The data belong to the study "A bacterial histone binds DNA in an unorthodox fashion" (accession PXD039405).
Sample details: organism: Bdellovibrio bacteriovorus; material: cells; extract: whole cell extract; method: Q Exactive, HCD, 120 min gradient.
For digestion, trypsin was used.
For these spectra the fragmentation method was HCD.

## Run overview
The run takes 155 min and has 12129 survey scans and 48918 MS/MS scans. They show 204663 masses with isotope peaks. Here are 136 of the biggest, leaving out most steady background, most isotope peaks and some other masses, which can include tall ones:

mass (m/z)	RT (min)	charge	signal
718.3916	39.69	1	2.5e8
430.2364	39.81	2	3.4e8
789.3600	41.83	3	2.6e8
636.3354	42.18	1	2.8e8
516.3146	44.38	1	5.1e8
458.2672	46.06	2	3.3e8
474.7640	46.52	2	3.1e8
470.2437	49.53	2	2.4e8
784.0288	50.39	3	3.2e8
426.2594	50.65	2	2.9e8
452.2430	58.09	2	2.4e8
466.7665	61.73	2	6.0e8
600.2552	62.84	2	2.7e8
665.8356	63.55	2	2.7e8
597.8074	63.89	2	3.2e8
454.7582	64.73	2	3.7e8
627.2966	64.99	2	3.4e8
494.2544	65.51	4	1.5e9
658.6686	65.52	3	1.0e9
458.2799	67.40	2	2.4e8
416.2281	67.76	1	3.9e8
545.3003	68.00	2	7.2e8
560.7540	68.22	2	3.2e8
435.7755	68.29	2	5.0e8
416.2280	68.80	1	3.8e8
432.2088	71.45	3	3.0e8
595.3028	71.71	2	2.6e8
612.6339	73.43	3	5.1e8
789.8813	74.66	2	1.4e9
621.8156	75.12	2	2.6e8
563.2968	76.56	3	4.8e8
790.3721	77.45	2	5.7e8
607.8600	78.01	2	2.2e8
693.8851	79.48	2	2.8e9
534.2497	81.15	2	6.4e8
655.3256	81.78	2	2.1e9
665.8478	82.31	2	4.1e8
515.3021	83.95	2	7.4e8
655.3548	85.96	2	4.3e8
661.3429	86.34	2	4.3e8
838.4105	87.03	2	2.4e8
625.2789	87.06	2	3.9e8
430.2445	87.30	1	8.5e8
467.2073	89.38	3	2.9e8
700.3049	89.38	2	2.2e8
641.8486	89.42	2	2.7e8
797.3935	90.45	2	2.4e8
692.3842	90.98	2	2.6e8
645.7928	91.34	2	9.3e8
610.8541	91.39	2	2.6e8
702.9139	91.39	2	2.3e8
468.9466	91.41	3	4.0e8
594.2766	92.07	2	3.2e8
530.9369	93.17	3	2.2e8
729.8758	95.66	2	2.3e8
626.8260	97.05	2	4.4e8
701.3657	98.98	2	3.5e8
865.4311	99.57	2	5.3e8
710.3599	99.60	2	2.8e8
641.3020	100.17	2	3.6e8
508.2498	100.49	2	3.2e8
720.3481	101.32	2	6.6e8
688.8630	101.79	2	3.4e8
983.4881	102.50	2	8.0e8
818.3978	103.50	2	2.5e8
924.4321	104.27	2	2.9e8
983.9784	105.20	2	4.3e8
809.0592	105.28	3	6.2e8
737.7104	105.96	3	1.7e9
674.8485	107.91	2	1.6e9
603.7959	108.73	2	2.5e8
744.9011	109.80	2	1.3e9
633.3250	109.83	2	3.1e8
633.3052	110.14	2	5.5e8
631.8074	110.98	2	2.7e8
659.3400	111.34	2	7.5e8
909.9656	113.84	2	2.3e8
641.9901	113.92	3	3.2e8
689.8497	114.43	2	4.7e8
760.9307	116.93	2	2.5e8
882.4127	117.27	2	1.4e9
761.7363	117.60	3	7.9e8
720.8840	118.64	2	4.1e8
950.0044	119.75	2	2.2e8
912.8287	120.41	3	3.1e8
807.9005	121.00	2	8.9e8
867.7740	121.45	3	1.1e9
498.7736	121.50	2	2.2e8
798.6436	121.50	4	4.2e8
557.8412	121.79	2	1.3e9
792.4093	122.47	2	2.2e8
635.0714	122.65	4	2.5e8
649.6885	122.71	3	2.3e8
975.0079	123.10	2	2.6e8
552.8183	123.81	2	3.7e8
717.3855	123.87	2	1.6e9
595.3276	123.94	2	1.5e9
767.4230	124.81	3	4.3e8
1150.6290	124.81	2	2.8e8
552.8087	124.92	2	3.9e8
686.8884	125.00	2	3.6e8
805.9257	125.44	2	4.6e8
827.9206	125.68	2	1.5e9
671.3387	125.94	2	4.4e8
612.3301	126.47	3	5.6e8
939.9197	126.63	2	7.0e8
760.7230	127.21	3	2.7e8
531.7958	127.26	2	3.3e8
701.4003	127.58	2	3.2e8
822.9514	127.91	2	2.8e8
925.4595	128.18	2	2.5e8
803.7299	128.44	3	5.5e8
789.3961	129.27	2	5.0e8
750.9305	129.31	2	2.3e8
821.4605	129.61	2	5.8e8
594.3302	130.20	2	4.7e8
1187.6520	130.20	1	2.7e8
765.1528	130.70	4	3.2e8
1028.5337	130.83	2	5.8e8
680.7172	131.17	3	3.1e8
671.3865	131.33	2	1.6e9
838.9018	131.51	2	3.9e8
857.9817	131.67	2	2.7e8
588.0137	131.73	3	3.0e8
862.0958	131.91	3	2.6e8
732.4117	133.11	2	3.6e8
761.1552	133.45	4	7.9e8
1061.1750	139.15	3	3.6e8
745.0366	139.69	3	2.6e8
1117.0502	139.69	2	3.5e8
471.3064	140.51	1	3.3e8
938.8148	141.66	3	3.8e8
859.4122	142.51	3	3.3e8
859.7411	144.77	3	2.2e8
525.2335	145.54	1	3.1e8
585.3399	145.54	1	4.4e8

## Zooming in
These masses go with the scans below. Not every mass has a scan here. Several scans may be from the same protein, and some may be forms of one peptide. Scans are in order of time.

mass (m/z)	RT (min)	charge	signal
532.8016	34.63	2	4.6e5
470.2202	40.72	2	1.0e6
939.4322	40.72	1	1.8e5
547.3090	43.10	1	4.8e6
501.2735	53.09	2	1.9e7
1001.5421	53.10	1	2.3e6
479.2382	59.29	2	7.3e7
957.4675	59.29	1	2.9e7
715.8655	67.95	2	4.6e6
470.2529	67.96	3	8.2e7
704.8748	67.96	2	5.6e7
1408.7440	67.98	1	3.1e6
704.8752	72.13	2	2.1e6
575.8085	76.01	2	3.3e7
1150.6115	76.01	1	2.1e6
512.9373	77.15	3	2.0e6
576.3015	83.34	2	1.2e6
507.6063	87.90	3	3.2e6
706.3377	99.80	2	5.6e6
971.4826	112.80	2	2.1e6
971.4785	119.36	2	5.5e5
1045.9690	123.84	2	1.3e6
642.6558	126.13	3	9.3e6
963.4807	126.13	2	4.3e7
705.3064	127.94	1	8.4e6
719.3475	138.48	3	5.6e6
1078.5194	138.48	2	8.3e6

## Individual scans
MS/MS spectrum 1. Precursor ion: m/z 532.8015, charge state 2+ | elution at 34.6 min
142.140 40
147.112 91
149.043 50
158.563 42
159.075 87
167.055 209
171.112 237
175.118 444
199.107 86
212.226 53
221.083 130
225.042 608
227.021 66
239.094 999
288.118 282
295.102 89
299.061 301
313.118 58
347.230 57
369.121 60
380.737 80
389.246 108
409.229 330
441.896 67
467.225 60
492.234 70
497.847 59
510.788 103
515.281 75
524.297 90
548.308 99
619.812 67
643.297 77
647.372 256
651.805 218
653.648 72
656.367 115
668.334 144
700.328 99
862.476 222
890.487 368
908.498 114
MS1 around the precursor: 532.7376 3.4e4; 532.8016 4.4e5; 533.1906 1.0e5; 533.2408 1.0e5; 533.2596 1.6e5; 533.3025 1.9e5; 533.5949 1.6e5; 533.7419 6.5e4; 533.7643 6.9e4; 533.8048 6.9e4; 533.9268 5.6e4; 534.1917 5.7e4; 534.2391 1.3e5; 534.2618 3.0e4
Peak annotations:
y1+ +R: 175.118
y3+ +PH: 409.229
y6++ +LVR: 389.246
b2+ +TG: 159.075
b3+ +E: 288.118
b6+ +LVR: 656.367
b8+ +PH: 890.487
y4-NH3+: 548.308
y5-NH3+: 647.372
y6-NH3++: 380.737
parent-NH3++: 524.297
Top candidate: TGELVRPHR
Assignment confidence: high, 90%
Next best: none
From: Large ribosomal subunit protein bL32 (rpmF, Q6MLJ4)

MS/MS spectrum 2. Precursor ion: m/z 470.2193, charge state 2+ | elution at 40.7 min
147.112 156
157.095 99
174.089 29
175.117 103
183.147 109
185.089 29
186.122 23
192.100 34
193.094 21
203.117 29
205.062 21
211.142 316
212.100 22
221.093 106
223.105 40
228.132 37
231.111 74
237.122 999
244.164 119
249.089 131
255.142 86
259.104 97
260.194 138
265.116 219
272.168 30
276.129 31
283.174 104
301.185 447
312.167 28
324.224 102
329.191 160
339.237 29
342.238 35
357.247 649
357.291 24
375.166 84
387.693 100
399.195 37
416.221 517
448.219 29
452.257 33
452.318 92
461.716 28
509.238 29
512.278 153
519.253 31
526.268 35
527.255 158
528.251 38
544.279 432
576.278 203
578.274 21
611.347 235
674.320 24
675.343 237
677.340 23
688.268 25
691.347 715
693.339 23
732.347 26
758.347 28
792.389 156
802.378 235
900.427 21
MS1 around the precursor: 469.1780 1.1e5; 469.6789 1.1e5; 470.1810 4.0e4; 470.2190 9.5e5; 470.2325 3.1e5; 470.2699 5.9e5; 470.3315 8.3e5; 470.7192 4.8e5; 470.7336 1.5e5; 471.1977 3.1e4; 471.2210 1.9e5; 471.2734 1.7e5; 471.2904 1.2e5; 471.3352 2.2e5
Peak annotations:
y1+ +R: 175.117
y2+ +P: 272.168
y3+ +G: 329.191
y4+ +S: 416.221
y5+ +Q: 544.279
y6+ +F: 691.347
y7+ +T: 792.389
b2+ +M[Oxidation]T: 249.089
y2-NH3+: 255.142
y3-NH3+: 312.167
y4-NH3+: 399.195
y5-H2O+: 526.268
y5-NH3+: 527.255
y6-NH3+: 674.320
y7-H2O++: 387.693
b2-CH4SO+: 185.089
a2+: 221.093
Top candidate: M[Oxidation]TFQSGPR
Assignment confidence: very high, 99%
Next best: none
From: Protein translocase subunit SecA (secA, Q6MR29)
Apparently also in the isolation window: TYVGAM[Oxidation]PGK (2+, m/z 470.23): y1+ 147.112, b2+ 265.116, y3+ 301.185, y4+ 448.219, y5+ 519.253, y6+ 576.278, y7+ 675.343

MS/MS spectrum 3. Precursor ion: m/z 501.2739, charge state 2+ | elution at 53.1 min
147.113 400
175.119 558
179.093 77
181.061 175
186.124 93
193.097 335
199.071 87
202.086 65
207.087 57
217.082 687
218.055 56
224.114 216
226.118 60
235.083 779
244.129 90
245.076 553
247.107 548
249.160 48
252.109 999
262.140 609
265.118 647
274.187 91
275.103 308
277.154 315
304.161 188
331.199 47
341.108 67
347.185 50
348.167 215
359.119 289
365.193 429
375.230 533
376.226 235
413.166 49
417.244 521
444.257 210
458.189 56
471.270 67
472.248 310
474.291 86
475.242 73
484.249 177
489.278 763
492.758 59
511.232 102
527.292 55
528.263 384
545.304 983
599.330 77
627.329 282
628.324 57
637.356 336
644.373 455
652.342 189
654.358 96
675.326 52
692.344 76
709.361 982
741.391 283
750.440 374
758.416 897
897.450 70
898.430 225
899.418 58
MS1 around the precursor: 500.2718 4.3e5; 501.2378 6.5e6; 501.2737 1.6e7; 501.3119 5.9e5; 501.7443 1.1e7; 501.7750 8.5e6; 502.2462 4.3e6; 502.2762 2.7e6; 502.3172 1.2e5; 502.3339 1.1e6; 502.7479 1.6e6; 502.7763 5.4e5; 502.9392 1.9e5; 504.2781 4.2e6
Peak annotations:
y1+ +K: 147.113
y2+ +D: 262.140
y4+ +VI: 474.291
y5+ +Y: 637.356
y6+ +L: 750.440
y7++ +H: 444.257
b2+ +NH: 252.109
b3+ +L: 365.193
b5+ +YV: 627.329
y2-H2O+: 244.129
b2-NH3+: 235.083
b3-H2O+: 347.185
b3-NH3+: 348.167
b4-NH3+: 511.232
a2+: 224.114
a5+: 599.330
parent-NH3++: 492.758
internal LYV: 376.226
Top candidate: NHLYVIDK
Assignment confidence: very high, 99%
Next best: none
From: Protein translocase subunit SecA (secA, Q6MR29)
Apparently also in the isolation window: DENVQLER (2+, m/z 501.75): y1+ 175.119, b2+ 245.076, y2+ 304.161, b3+ 359.119, y3+ 417.244, b4+ 458.189, y4+ 545.304, y5+ 644.373, y6+ 758.416

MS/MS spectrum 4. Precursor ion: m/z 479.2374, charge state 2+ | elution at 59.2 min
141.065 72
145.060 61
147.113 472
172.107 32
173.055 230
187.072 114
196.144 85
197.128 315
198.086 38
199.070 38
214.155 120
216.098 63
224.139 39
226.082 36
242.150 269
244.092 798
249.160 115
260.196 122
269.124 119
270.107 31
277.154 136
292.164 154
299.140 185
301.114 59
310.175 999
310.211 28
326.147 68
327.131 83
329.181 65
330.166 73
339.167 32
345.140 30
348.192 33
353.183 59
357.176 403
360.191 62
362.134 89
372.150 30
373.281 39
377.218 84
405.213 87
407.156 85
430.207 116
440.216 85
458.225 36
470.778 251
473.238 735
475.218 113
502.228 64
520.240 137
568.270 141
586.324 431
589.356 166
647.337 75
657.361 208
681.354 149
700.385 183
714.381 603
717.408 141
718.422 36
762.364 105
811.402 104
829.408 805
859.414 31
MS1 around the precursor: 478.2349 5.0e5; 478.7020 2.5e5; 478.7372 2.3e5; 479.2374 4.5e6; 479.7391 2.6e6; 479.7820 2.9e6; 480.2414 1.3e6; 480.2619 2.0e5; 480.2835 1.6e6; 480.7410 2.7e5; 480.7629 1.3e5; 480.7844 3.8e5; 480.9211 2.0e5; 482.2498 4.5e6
Peak annotations:
y1+ +K: 147.113
y2+ +Y: 310.175
y3+ +Y: 473.238
y4+ +L: 586.324
y5+ +A: 657.361
y5++: 329.181
y6+ +G: 714.381
y7+ +D: 829.408
b3+ +GAD: 244.092
b4+ +G: 301.114
b5+ +A: 372.150
y2-H2O+: 292.164
y7-H2O+: 811.402
b3-H2O+: 226.082
a3+: 216.098
internal DG-CO: 145.060
internal DG: 173.055
internal AD: 187.072
internal GAL: 242.150
internal LY-CO: 249.160
internal LY: 277.154
internal YY-CO: 299.140
internal YY: 327.131
internal ALY: 348.192
internal DGAL: 357.176
internal GALY: 405.213
internal LYY: 440.216
Top candidate: GADGALYYK
Assignment confidence: very high, 99%
Next best: none
From: Large ribosomal subunit protein bL32 (rpmF, Q6MLJ4)

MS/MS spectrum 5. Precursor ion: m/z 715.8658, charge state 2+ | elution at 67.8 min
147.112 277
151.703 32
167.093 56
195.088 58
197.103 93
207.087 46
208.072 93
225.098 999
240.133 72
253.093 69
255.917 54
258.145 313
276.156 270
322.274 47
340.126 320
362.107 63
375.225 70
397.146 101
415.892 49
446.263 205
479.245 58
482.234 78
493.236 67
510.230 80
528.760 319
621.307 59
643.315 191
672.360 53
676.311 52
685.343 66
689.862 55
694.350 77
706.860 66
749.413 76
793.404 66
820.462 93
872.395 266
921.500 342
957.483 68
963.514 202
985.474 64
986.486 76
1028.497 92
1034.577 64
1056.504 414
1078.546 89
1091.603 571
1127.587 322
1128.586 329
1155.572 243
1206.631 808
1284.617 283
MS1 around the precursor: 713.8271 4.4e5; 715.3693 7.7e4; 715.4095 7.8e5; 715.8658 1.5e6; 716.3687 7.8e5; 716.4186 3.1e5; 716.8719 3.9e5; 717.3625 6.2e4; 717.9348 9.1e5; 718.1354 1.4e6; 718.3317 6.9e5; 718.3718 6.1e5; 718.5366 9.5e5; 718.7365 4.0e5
Peak annotations: -
Top candidate: unidentified

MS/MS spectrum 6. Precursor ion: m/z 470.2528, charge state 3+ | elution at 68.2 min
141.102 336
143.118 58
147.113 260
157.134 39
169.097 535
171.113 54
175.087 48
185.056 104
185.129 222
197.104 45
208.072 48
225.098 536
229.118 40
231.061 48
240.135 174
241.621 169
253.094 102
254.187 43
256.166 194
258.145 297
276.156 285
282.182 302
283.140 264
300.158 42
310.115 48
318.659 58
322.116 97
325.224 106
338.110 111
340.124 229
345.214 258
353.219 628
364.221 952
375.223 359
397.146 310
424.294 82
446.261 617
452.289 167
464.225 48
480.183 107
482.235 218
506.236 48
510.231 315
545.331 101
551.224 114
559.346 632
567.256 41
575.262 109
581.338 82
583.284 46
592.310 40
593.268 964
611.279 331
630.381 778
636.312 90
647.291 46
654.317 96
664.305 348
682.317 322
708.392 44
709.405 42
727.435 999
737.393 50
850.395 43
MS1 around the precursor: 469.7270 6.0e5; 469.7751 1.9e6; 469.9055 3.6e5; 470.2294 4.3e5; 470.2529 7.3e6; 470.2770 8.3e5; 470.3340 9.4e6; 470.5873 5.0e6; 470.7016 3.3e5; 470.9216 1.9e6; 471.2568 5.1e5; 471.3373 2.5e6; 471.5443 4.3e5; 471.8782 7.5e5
Peak annotations:
y1+ +K: 147.113
y2+ +E: 276.156
y3+ +V: 375.223
y4+ +A: 446.261
y5+ +I: 559.346
y6+ +A: 630.381
y7+ +P: 727.435
y7++: 364.221
b2+ +SH: 225.098
b3+ +D: 340.124
b4+ +G: 397.146
b5+ +L: 510.231
b6+ +T: 611.279
b7+ +A: 682.317
y2-H2O+: 258.145
b3-H2O+: 322.116
b6-H2O+: 593.268
b7-H2O+: 664.305
a2+: 197.104
a5+: 482.235
a6+: 583.284
a7+: 654.317
internal AP-CO: 141.102
internal GL-CO: 143.118
internal AI-CO: 157.134
internal AP: 169.097
internal GL: 171.113
internal AI: 185.129
internal VE: 229.118
internal APA: 240.135
internal HD: 253.094
internal AIA: 256.166
internal PAI: 282.182
internal AVE: 300.158
internal HDG: 310.115
internal APAI: 353.219
internal PAIAV: 452.289
Top candidate: SHDGLTAPAIAVEK
Assignment confidence: very high, 99%
Next best: none
From: Large ribosomal subunit protein bL32 (rpmF, Q6MLJ4)

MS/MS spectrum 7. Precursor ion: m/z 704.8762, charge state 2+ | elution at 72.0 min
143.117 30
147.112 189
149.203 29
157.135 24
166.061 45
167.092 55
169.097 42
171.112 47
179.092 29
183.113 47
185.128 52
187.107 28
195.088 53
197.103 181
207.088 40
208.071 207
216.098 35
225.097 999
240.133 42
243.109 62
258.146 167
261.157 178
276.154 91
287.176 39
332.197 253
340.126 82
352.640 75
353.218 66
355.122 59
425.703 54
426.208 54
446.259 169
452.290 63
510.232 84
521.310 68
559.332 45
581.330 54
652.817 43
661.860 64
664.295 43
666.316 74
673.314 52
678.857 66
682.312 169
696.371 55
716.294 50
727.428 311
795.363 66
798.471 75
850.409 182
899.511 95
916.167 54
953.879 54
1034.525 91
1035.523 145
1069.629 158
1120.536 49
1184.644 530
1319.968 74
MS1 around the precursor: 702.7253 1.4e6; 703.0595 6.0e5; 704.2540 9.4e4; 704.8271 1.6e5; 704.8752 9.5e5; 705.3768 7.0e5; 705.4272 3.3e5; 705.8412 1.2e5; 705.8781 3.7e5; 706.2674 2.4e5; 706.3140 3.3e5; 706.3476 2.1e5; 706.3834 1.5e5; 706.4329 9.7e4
Same neutral mass as scan 6, in a different charge state, but 4 min later. Shared peaks include scan 6's b2+, b3+, b5+, b7+, y1+, y2+, y4+ and y7+.
Peak annotations:
y1+ +K: 147.112
y2+ +E: 276.154
y4+ +AV: 446.259
y7+ +PAI: 727.428
y8+ +A: 798.471
y9+ +T: 899.511
y11+ +GL: 1069.629
y12+ +D: 1184.644
b2+ +SH: 225.097
b3+ +D: 340.126
b5+ +GL: 510.232
b7+ +TA: 682.312
b9+ +PA: 850.409
b9++: 425.703
b11+ +IA: 1034.525
y2-H2O+: 258.146
b2-H2O+: 207.088
b7-H2O+: 664.295
a2+: 197.103
parent-NH3++: 696.371
internal GL-CO: 143.117
internal AP: 169.097
internal GL: 171.112
internal AI: 185.128
internal APA: 240.133
internal APAI: 353.218
internal PAIAVE: 581.330
b9++ M+1: 426.208
Top candidate: SHDGLTAPAIAVEK
Assignment confidence: very high, 99%
Next best: none
From: Large ribosomal subunit protein bL32 (rpmF, Q6MLJ4)

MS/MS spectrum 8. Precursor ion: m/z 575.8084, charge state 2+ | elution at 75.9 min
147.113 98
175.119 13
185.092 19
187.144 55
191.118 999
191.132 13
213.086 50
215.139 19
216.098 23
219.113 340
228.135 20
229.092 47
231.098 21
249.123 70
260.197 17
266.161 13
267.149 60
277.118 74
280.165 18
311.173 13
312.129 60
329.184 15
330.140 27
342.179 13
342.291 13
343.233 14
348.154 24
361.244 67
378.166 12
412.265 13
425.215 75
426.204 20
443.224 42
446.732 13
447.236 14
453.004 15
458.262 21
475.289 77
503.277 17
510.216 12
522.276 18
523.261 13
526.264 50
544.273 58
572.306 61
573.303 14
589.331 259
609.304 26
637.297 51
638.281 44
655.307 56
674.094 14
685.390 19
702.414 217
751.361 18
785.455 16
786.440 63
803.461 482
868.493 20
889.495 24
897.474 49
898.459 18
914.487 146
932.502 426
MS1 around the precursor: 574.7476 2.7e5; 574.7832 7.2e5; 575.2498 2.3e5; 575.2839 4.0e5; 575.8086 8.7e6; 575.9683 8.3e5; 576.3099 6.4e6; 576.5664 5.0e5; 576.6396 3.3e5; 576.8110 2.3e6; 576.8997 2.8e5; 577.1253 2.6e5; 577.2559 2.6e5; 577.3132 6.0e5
Peak annotations:
y1+ +K: 147.113
y2+ +I: 260.197
y3+ +T: 361.244
y4+ +N: 475.289
y5+ +N: 589.331
y6+ +L: 702.414
y7+ +T: 803.461
y8+ +E: 932.502
b2+ +AF: 219.113
b3+ +E: 348.154
y3-H2O+: 343.233
y4-NH3+: 458.262
y5-NH3+: 572.306
y6-NH3+: 685.390
y7-H2O+: 785.455
y7-NH3+: 786.440
y8-H2O+: 914.487
b5-H2O+: 544.273
a2+: 191.118
internal TL-CO: 187.144
internal ET-H2O: 213.086
internal TL: 215.139
internal NT: 216.098
internal LN: 228.135
internal NN: 229.092
internal ET: 231.098
internal FE-CO: 249.123
internal FE: 277.118
internal TLN-H2O: 311.173
internal NNT-H2O: 312.129
internal TLN: 329.184
internal NNT: 330.140
internal LNN: 342.179
internal FET: 378.166
internal TLNN: 443.224
Top candidate: AFETLNNTIK
Assignment confidence: very high, 99%
Next best: none
From: Protein translocase subunit SecA (secA, Q6MR29)

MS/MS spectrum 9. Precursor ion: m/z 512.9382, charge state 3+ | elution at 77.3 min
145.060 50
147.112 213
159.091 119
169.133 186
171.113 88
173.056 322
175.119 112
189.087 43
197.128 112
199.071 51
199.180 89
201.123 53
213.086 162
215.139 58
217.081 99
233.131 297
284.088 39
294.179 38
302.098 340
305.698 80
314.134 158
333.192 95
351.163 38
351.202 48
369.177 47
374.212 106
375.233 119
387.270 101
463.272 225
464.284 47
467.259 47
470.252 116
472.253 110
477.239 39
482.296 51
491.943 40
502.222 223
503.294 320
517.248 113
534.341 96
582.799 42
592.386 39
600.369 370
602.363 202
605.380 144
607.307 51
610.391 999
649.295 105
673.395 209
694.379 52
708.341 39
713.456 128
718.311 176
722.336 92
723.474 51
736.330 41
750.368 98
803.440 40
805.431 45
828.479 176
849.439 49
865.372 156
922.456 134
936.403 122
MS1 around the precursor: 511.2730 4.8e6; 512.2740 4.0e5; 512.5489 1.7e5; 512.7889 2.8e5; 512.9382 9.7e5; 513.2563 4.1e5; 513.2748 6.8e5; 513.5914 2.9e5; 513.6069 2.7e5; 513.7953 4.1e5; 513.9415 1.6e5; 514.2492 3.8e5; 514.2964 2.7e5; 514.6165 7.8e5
Peak annotations:
y1+ +K: 147.112
y2+ +W: 333.192
y3+ +H: 470.252
y4+ +H: 607.307
y5+ +D: 722.336
y7+ +SI: 922.456
b3+ +M[Oxidation]IL: 374.212
y8-NH3++: 517.248
b2-CH4SO+: 197.128
a2+: 233.131
immonium W: 159.091
Top candidate: M[Oxidation]ILLQSIDHHWK
Assignment confidence: very high, 99%
Next best: none
From: Protein translocase subunit SecA (secA, Q6MR29)

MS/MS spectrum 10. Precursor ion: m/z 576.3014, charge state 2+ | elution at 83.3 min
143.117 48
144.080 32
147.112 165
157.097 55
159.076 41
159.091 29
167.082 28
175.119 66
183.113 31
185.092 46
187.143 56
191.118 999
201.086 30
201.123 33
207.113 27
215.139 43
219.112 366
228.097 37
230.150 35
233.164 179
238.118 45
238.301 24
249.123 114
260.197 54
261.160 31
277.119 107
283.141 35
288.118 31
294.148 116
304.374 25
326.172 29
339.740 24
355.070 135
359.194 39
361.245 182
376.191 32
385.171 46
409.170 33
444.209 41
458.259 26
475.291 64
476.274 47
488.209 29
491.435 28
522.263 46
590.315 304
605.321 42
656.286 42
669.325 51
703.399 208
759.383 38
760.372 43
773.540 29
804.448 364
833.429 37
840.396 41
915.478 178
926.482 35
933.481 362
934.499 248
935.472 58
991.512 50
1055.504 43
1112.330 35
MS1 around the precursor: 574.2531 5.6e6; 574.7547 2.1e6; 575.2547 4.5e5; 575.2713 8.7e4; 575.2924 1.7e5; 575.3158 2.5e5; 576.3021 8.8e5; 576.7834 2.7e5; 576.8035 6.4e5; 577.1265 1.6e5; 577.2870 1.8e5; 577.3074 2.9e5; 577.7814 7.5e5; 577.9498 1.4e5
Against scan 8, this peptide measures about 0.99 Da heavier. Shared peaks include scan 8's b2+, y1+, y2+ and y3+. Shifted by that mass: scan 8's y4+ to 476.274, y5+ to 590.315, y6+ to 703.399, y7+ to 804.448, y8+ to 933.481.
Peak annotations:
y1+ +K: 147.112
y2+ +I: 260.197
y3+ +T: 361.245
y4+ +N[Deamidated]: 476.274
y5+ +N: 590.315
y6+ +L: 703.399
y7+ +T: 804.448
y8+ +E: 933.481
b2+ +AF: 219.112
y4-H2O+: 458.259
y8-H2O+: 915.478
a2+: 191.118
internal TL-CO: 187.143
internal TL: 215.139
internal FE-CO: 249.123
internal FE: 277.119
internal TLNN[Deamidated]: 444.209
Top candidate: AFETLNN[Deamidated]TIK
Assignment confidence: low, 55%
Next best: AFETLN[Deamidated]NTIK (low, 45%)
The fragments leave the site open.
From: Protein translocase subunit SecA (secA, Q6MR29)

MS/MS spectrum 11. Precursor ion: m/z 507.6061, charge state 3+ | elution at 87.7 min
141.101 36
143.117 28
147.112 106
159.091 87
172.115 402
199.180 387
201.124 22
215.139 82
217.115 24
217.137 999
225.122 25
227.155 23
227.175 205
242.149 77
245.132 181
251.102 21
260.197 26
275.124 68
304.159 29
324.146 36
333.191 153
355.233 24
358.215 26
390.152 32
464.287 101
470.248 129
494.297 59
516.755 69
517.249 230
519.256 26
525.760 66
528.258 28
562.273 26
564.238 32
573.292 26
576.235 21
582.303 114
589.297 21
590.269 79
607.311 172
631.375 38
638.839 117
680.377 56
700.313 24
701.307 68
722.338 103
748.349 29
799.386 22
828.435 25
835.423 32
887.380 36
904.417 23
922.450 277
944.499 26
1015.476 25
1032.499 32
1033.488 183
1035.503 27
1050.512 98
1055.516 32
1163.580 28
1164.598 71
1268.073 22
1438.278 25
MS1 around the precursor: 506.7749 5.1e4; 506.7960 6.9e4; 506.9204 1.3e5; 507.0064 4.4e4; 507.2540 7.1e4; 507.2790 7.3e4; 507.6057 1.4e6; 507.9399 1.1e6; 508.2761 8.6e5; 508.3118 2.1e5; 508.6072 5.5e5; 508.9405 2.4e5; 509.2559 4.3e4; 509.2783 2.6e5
Against scan 9, the neutral mass is about 16.00 Da lighter. Recurring here: that scan's y1+, y2+, y3+, y4+, y5+ and y7+. Shifted by that mass: that scan's b3+ to 358.215.
Peak annotations:
y1+ +K: 147.112
y2+ +W: 333.191
y3+ +H: 470.248
y4+ +H: 607.311
y4++: 304.159
y5+ +D: 722.338
y6+ +I: 835.423
y7+ +S: 922.450
y8+ +Q: 1050.512
y8++: 525.760
y9+ +L: 1163.580
y9++: 582.303
y10++ +L: 638.839
b2+ +MI: 245.132
b3+ +L: 358.215
y4-H2O+: 589.297
y8-H2O+: 1032.499
y8-NH3+: 1033.488
y8-H2O++: 516.755
y8-NH3++: 517.249
y9-H2O++: 573.292
a2+: 217.137
internal IL-CO: 199.180
internal SI: 201.124
internal IL: 227.175
internal LQ: 242.149
internal HH: 275.124
internal HW: 324.146
internal LLQ: 355.233
internal DHH: 390.152
immonium W: 159.091
Top candidate: MILLQSIDHHWK
Assignment confidence: very high, 99%
Next best: none
From: Protein translocase subunit SecA (secA, Q6MR29)

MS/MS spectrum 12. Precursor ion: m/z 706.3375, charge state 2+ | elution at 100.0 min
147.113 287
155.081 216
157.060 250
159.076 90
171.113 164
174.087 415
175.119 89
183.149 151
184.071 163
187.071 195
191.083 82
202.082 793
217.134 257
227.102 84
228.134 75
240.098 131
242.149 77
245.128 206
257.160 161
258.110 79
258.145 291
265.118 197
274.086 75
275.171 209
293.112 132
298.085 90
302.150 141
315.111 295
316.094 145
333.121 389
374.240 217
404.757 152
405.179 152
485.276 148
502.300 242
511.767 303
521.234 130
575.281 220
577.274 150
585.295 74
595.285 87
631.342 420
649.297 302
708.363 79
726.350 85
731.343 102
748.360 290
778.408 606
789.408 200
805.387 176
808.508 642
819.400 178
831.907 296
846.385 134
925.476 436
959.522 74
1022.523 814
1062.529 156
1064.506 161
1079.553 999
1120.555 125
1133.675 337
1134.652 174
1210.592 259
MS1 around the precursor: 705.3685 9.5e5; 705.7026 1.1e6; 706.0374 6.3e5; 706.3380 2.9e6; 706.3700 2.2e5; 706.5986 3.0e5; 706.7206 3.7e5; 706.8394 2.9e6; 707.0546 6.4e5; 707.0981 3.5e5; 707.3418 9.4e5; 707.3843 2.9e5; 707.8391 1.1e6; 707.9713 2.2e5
Peak annotations:
y1+ +K: 147.113
y2+ +Q: 275.171
y3+ +V: 374.240
y4+ +Q: 502.300
y5+ +E: 631.342
y6+ +F: 778.408
y7+ +F: 925.476
y8+ +P: 1022.523
y8++: 511.767
y9+ +G: 1079.553
y10+ +M: 1210.592
b2+ +NS: 202.082
b3+ +M: 333.121
y2-H2O+: 257.160
y2-NH3+: 258.145
y4-NH3+: 485.276
y9-NH3+: 1062.529
b2-H2O+: 184.071
b3-H2O+: 315.111
b3-NH3+: 316.094
a2+: 174.087
internal GP: 155.081
internal PF-CO: 217.134
internal QV: 228.134
internal EQ-H2O: 240.098
internal PF: 245.128
internal EQ: 258.110
internal GPF: 302.150
internal FEQ: 405.179
internal PFFEQ: 649.297
Top candidate: NSMGPFFEQVQK
Assignment confidence: very high, 99%
Next best: none
From: Protein translocase subunit SecA (secA, Q6MR29)

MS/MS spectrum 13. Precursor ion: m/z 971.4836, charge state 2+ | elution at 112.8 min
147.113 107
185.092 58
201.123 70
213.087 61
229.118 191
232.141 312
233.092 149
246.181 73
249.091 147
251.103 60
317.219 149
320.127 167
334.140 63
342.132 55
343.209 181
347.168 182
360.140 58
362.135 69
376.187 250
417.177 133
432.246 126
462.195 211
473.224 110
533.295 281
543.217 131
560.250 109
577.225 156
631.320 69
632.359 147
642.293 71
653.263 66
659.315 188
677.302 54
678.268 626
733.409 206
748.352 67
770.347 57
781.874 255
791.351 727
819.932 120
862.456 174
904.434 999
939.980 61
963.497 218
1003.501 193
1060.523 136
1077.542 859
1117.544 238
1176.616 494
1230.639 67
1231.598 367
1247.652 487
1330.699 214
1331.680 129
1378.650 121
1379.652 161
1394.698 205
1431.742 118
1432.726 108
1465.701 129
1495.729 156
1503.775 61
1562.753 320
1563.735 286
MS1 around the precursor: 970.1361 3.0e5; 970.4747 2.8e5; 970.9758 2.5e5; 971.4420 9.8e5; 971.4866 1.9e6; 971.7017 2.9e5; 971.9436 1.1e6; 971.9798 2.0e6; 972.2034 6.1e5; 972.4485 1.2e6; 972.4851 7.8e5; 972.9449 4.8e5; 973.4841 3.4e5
Peak annotations:
y1+ +K: 147.113
y2+ +V: 246.181
y3+ +A: 317.219
y4+ +D: 432.246
y5+ +T: 533.295
y6+ +V: 632.359
y7+ +T: 733.409
y8+ +E: 862.456
y9+ +T: 963.497
y10+ +N: 1077.542
y11+ +V: 1176.616
y12+ +A: 1247.652
y13+ +M[Oxidation]: 1394.698
y14+ +T: 1495.729
b2+ +ID: 229.118
b3+ +F: 376.187
y10-NH3+: 1060.523
y14-CH4SO+: 1431.742
b6-H2O+: 677.302
a2+: 201.123
internal ATM[Oxidation]: 320.127
internal DFA: 334.140
Top candidate: IDFATM[Oxidation]AVNTETVTDAVK
Assignment confidence: high, 90%
Next best: none
From: Protein translocase subunit SecA (secA, Q6MR29)

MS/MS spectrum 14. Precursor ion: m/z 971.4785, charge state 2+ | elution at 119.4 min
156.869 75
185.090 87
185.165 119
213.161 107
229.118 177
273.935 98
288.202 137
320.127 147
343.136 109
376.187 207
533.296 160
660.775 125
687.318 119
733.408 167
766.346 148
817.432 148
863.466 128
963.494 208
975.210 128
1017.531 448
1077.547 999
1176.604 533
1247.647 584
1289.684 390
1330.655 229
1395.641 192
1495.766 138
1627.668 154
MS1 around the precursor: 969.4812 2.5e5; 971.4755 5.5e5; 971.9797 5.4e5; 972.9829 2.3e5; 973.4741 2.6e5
The same precursor as scan 13, but 7 min later. Shared peaks include scan 13's b2+, b3+, y5+, y7+, y9+, y10+, y11+ and y12+.
Peak annotations:
y5+: 533.296
y7+ +TV: 733.408
y9+ +TE: 963.494
y10+ +N: 1077.547
y11+ +V: 1176.604
y12+ +A: 1247.647
b2+ +ID: 229.118
b3+ +F: 376.187
b7+: 766.346
internal ATM[Oxidation]: 320.127
Top candidate: IDFATM[Oxidation]AVNTETVTDAVK
Assignment confidence: high, 90%
Next best: none
From: Protein translocase subunit SecA (secA, Q6MR29)

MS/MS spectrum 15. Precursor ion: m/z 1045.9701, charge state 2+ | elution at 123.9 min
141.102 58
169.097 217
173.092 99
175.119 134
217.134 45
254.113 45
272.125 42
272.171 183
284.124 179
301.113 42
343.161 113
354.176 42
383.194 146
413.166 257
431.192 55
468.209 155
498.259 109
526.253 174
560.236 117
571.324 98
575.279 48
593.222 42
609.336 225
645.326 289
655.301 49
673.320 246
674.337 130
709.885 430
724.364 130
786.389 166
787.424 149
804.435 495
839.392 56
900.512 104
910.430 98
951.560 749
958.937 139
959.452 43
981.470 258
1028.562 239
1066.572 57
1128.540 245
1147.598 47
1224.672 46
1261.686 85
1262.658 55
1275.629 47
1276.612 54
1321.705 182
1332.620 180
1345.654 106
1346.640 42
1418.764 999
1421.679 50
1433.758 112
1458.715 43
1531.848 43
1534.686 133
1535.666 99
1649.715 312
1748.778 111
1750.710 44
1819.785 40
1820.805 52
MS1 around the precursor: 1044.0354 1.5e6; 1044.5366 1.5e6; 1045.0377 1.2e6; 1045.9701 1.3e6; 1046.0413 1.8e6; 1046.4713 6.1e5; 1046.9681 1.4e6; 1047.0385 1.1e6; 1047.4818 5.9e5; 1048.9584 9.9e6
Peak annotations:
y1+ +R: 175.119
y5+: 609.336
y6+ +D: 724.364
y7+ +D: 839.392
y8+ +A: 910.430
y9+ +A: 981.470
y10+ +F: 1128.540
y12+ +GF: 1332.620
y14+ +DS: 1534.686
y15+ +D: 1649.715
y16+ +V: 1748.778
y18++ +PA: 958.937
b3+ +SSP: 272.125
b4+ +A: 343.161
b3-H2O+: 254.113
internal PAVD: 383.194
Top candidate: SSPAVDDSGFFAADDTGYLR
Assignment confidence: very high, 99%
Next best: none
From: Putative serine/threonine protein kinase (Bd2869, Q6MJB2)
Apparently also in the isolation window: FPGEELPPSADPALVAVEPR (2+, m/z 1046.04): y2+ 272.171, b4+ 431.192, b5+ 560.236, y5+ 571.324, b6+ 673.320, y9+ 951.560, y13+ 1321.705, y14+ 1418.764, y15+ 1531.848

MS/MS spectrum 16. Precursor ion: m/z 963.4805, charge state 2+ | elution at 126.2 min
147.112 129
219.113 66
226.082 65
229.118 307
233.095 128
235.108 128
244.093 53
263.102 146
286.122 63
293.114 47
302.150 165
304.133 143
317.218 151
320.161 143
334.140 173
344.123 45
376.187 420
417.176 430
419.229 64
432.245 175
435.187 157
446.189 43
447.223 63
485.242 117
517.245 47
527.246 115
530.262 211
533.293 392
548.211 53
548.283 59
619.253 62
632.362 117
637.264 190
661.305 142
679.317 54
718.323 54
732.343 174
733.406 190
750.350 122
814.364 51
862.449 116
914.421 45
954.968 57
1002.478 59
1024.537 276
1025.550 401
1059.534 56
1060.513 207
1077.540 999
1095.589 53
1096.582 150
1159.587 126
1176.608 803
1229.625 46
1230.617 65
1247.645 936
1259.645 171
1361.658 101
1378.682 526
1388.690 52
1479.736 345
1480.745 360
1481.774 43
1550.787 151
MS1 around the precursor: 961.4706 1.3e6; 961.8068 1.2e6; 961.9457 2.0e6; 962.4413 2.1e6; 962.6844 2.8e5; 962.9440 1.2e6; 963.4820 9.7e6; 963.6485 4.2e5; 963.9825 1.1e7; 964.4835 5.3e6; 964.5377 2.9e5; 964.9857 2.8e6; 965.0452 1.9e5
Relative to scan 14, the neutral mass is about 16.00 Da lighter. Shared peaks include that scan's b2+, b3+, y5+, y7+, y10+, y11+ and y12+. Shifted by that mass: scan 14's b7+ to 750.350.
Peak annotations:
y1+ +K: 147.112
y3+ +AV: 317.218
y4+ +D: 432.245
y5+ +T: 533.293
y6+ +V: 632.362
y7+ +T: 733.406
y8+ +E: 862.449
y10+ +NT: 1077.540
y11+ +V: 1176.608
y12+ +A: 1247.645
y13+ +M: 1378.682
y14+ +T: 1479.736
y15+ +A: 1550.787
b2+ +ID: 229.118
b3+ +F: 376.187
b4+ +A: 447.223
b6+ +TM: 679.317
b7+ +A: 750.350
y10-H2O+: 1059.534
y10-NH3+: 1060.513
y11-NH3+: 1159.587
y12-H2O+: 1229.625
y12-NH3+: 1230.617
y13-NH3+: 1361.658
b5-H2O+: 530.262
b6-H2O+: 661.305
b7-H2O+: 732.343
a4+: 419.229
parent-NH3++: 954.968
internal FA: 219.113
internal TM: 233.095
internal DF-CO: 235.108
internal DF: 263.102
internal ATM-H2O: 286.122
internal MAV: 302.150
internal ATM: 304.133
internal FAT: 320.161
internal DFA: 334.140
internal DFAT: 435.187
internal NTET: 446.189
y14+ M+1: 1480.745
Top candidate: IDFATMAVNTETVTDAVK
Assignment confidence: very high, 99%
Next best: none
From: Protein translocase subunit SecA (secA, Q6MR29)

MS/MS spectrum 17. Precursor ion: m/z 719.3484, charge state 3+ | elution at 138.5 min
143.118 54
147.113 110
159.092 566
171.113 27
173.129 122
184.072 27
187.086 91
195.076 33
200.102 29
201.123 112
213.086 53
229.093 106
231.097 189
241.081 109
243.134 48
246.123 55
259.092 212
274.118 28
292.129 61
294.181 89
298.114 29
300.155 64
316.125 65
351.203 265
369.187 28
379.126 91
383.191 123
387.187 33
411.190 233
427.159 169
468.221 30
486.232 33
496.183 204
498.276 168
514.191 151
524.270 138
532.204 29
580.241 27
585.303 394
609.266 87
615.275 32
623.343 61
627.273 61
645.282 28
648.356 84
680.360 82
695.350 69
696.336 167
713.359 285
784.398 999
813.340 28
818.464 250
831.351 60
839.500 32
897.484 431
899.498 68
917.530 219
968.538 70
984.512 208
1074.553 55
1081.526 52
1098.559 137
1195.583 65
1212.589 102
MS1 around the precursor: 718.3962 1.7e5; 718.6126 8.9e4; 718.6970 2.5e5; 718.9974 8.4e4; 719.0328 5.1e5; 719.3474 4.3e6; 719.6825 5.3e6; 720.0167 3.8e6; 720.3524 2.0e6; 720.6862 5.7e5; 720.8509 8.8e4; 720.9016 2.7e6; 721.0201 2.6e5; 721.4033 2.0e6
Peak annotations:
y1+ +K: 147.113
y2+ +F: 294.181
y3+ +G: 351.203
y4+ +F: 498.276
y5+ +S: 585.303
y6+ +Q: 713.359
y7+ +A: 784.398
y8+ +L: 897.484
y9+ +S: 984.512
y10+ +N: 1098.559
y11+ +N: 1212.589
b2+ +EE: 259.092
b4+ +WS: 532.204
b5+ +L: 645.282
b7+ +EG: 831.351
y6-H2O+: 695.350
y6-NH3+: 696.336
y10-NH3+: 1081.526
y11-NH3+: 1195.583
b2-H2O+: 241.081
b3-H2O+: 427.159
b4-H2O+: 514.191
b5-H2O+: 627.273
b7-H2O+: 813.340
a2+: 231.097
internal GL-CO: 143.118
internal GL: 171.113
internal SL-CO: 173.129
internal AQ: 200.102
internal SL: 201.123
internal NN: 229.093
internal LE: 243.134
internal WS-CO: 246.123
internal WS: 274.118
internal SFG: 292.129
internal NNS-H2O: 298.114
internal LEG: 300.155
internal NNS: 316.125
internal SLEG: 387.187
immonium W: 159.092
Top candidate: EEWSLEGLNNSLAQSFGFK
Assignment confidence: very high, 99%
Next best: none
From: Protein translocase subunit SecA (secA, Q6MR29)

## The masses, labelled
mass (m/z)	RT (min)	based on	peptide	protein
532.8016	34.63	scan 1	TGELVRPHR	rpmF
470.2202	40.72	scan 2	M[Oxidation]TFQSGPR	secA
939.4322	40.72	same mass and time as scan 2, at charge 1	M[Oxidation]TFQSGPR	secA
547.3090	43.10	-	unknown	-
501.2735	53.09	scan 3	NHLYVIDK	secA
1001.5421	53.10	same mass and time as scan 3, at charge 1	NHLYVIDK	secA
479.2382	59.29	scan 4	GADGALYYK	rpmF
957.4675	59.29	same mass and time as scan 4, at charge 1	GADGALYYK	rpmF
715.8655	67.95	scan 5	unknown	-
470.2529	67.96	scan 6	SHDGLTAPAIAVEK	rpmF
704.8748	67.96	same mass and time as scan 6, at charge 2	SHDGLTAPAIAVEK	rpmF
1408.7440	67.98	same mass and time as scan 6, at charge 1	SHDGLTAPAIAVEK	rpmF
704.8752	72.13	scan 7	SHDGLTAPAIAVEK	rpmF
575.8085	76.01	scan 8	AFETLNNTIK	secA
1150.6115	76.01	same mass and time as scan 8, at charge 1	AFETLNNTIK	secA
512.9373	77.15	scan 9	M[Oxidation]ILLQSIDHHWK	secA
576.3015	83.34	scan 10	AFETLNN[Deamidated]TIK (site uncertain)	secA
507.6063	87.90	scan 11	MILLQSIDHHWK	secA
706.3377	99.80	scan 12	NSMGPFFEQVQK	secA
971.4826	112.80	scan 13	IDFATM[Oxidation]AVNTETVTDAVK	secA
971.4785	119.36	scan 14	IDFATM[Oxidation]AVNTETVTDAVK	secA
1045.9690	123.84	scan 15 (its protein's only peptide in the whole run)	SSPAVDDSGFFAADDTGYLR	Putative serine/threonine protein kinase (Q6MJB2) (rests on one peptide)
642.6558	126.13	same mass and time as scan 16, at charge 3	IDFATMAVNTETVTDAVK	secA
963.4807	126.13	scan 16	IDFATMAVNTETVTDAVK	secA
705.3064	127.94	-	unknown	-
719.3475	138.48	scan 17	EEWSLEGLNNSLAQSFGFK	secA
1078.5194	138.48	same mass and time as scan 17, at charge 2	EEWSLEGLNNSLAQSFGFK	secA

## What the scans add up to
- Scans 1, 4, 6 and 7: 3 peptides of Large ribosomal subunit protein bL32 (rpmF, Q6MLJ4). These scans cover residues 18-31, 33-41 and 45-53 of its 61 residues.
- Scans 2, 3, 8, 9, 10, 11, 12, 13, 14, 16 and 17: 7 peptides of Protein translocase subunit SecA (secA, Q6MR29). These scans cover residues 686-722, 734-765, 791-800 and 861-868 of its 889 residues.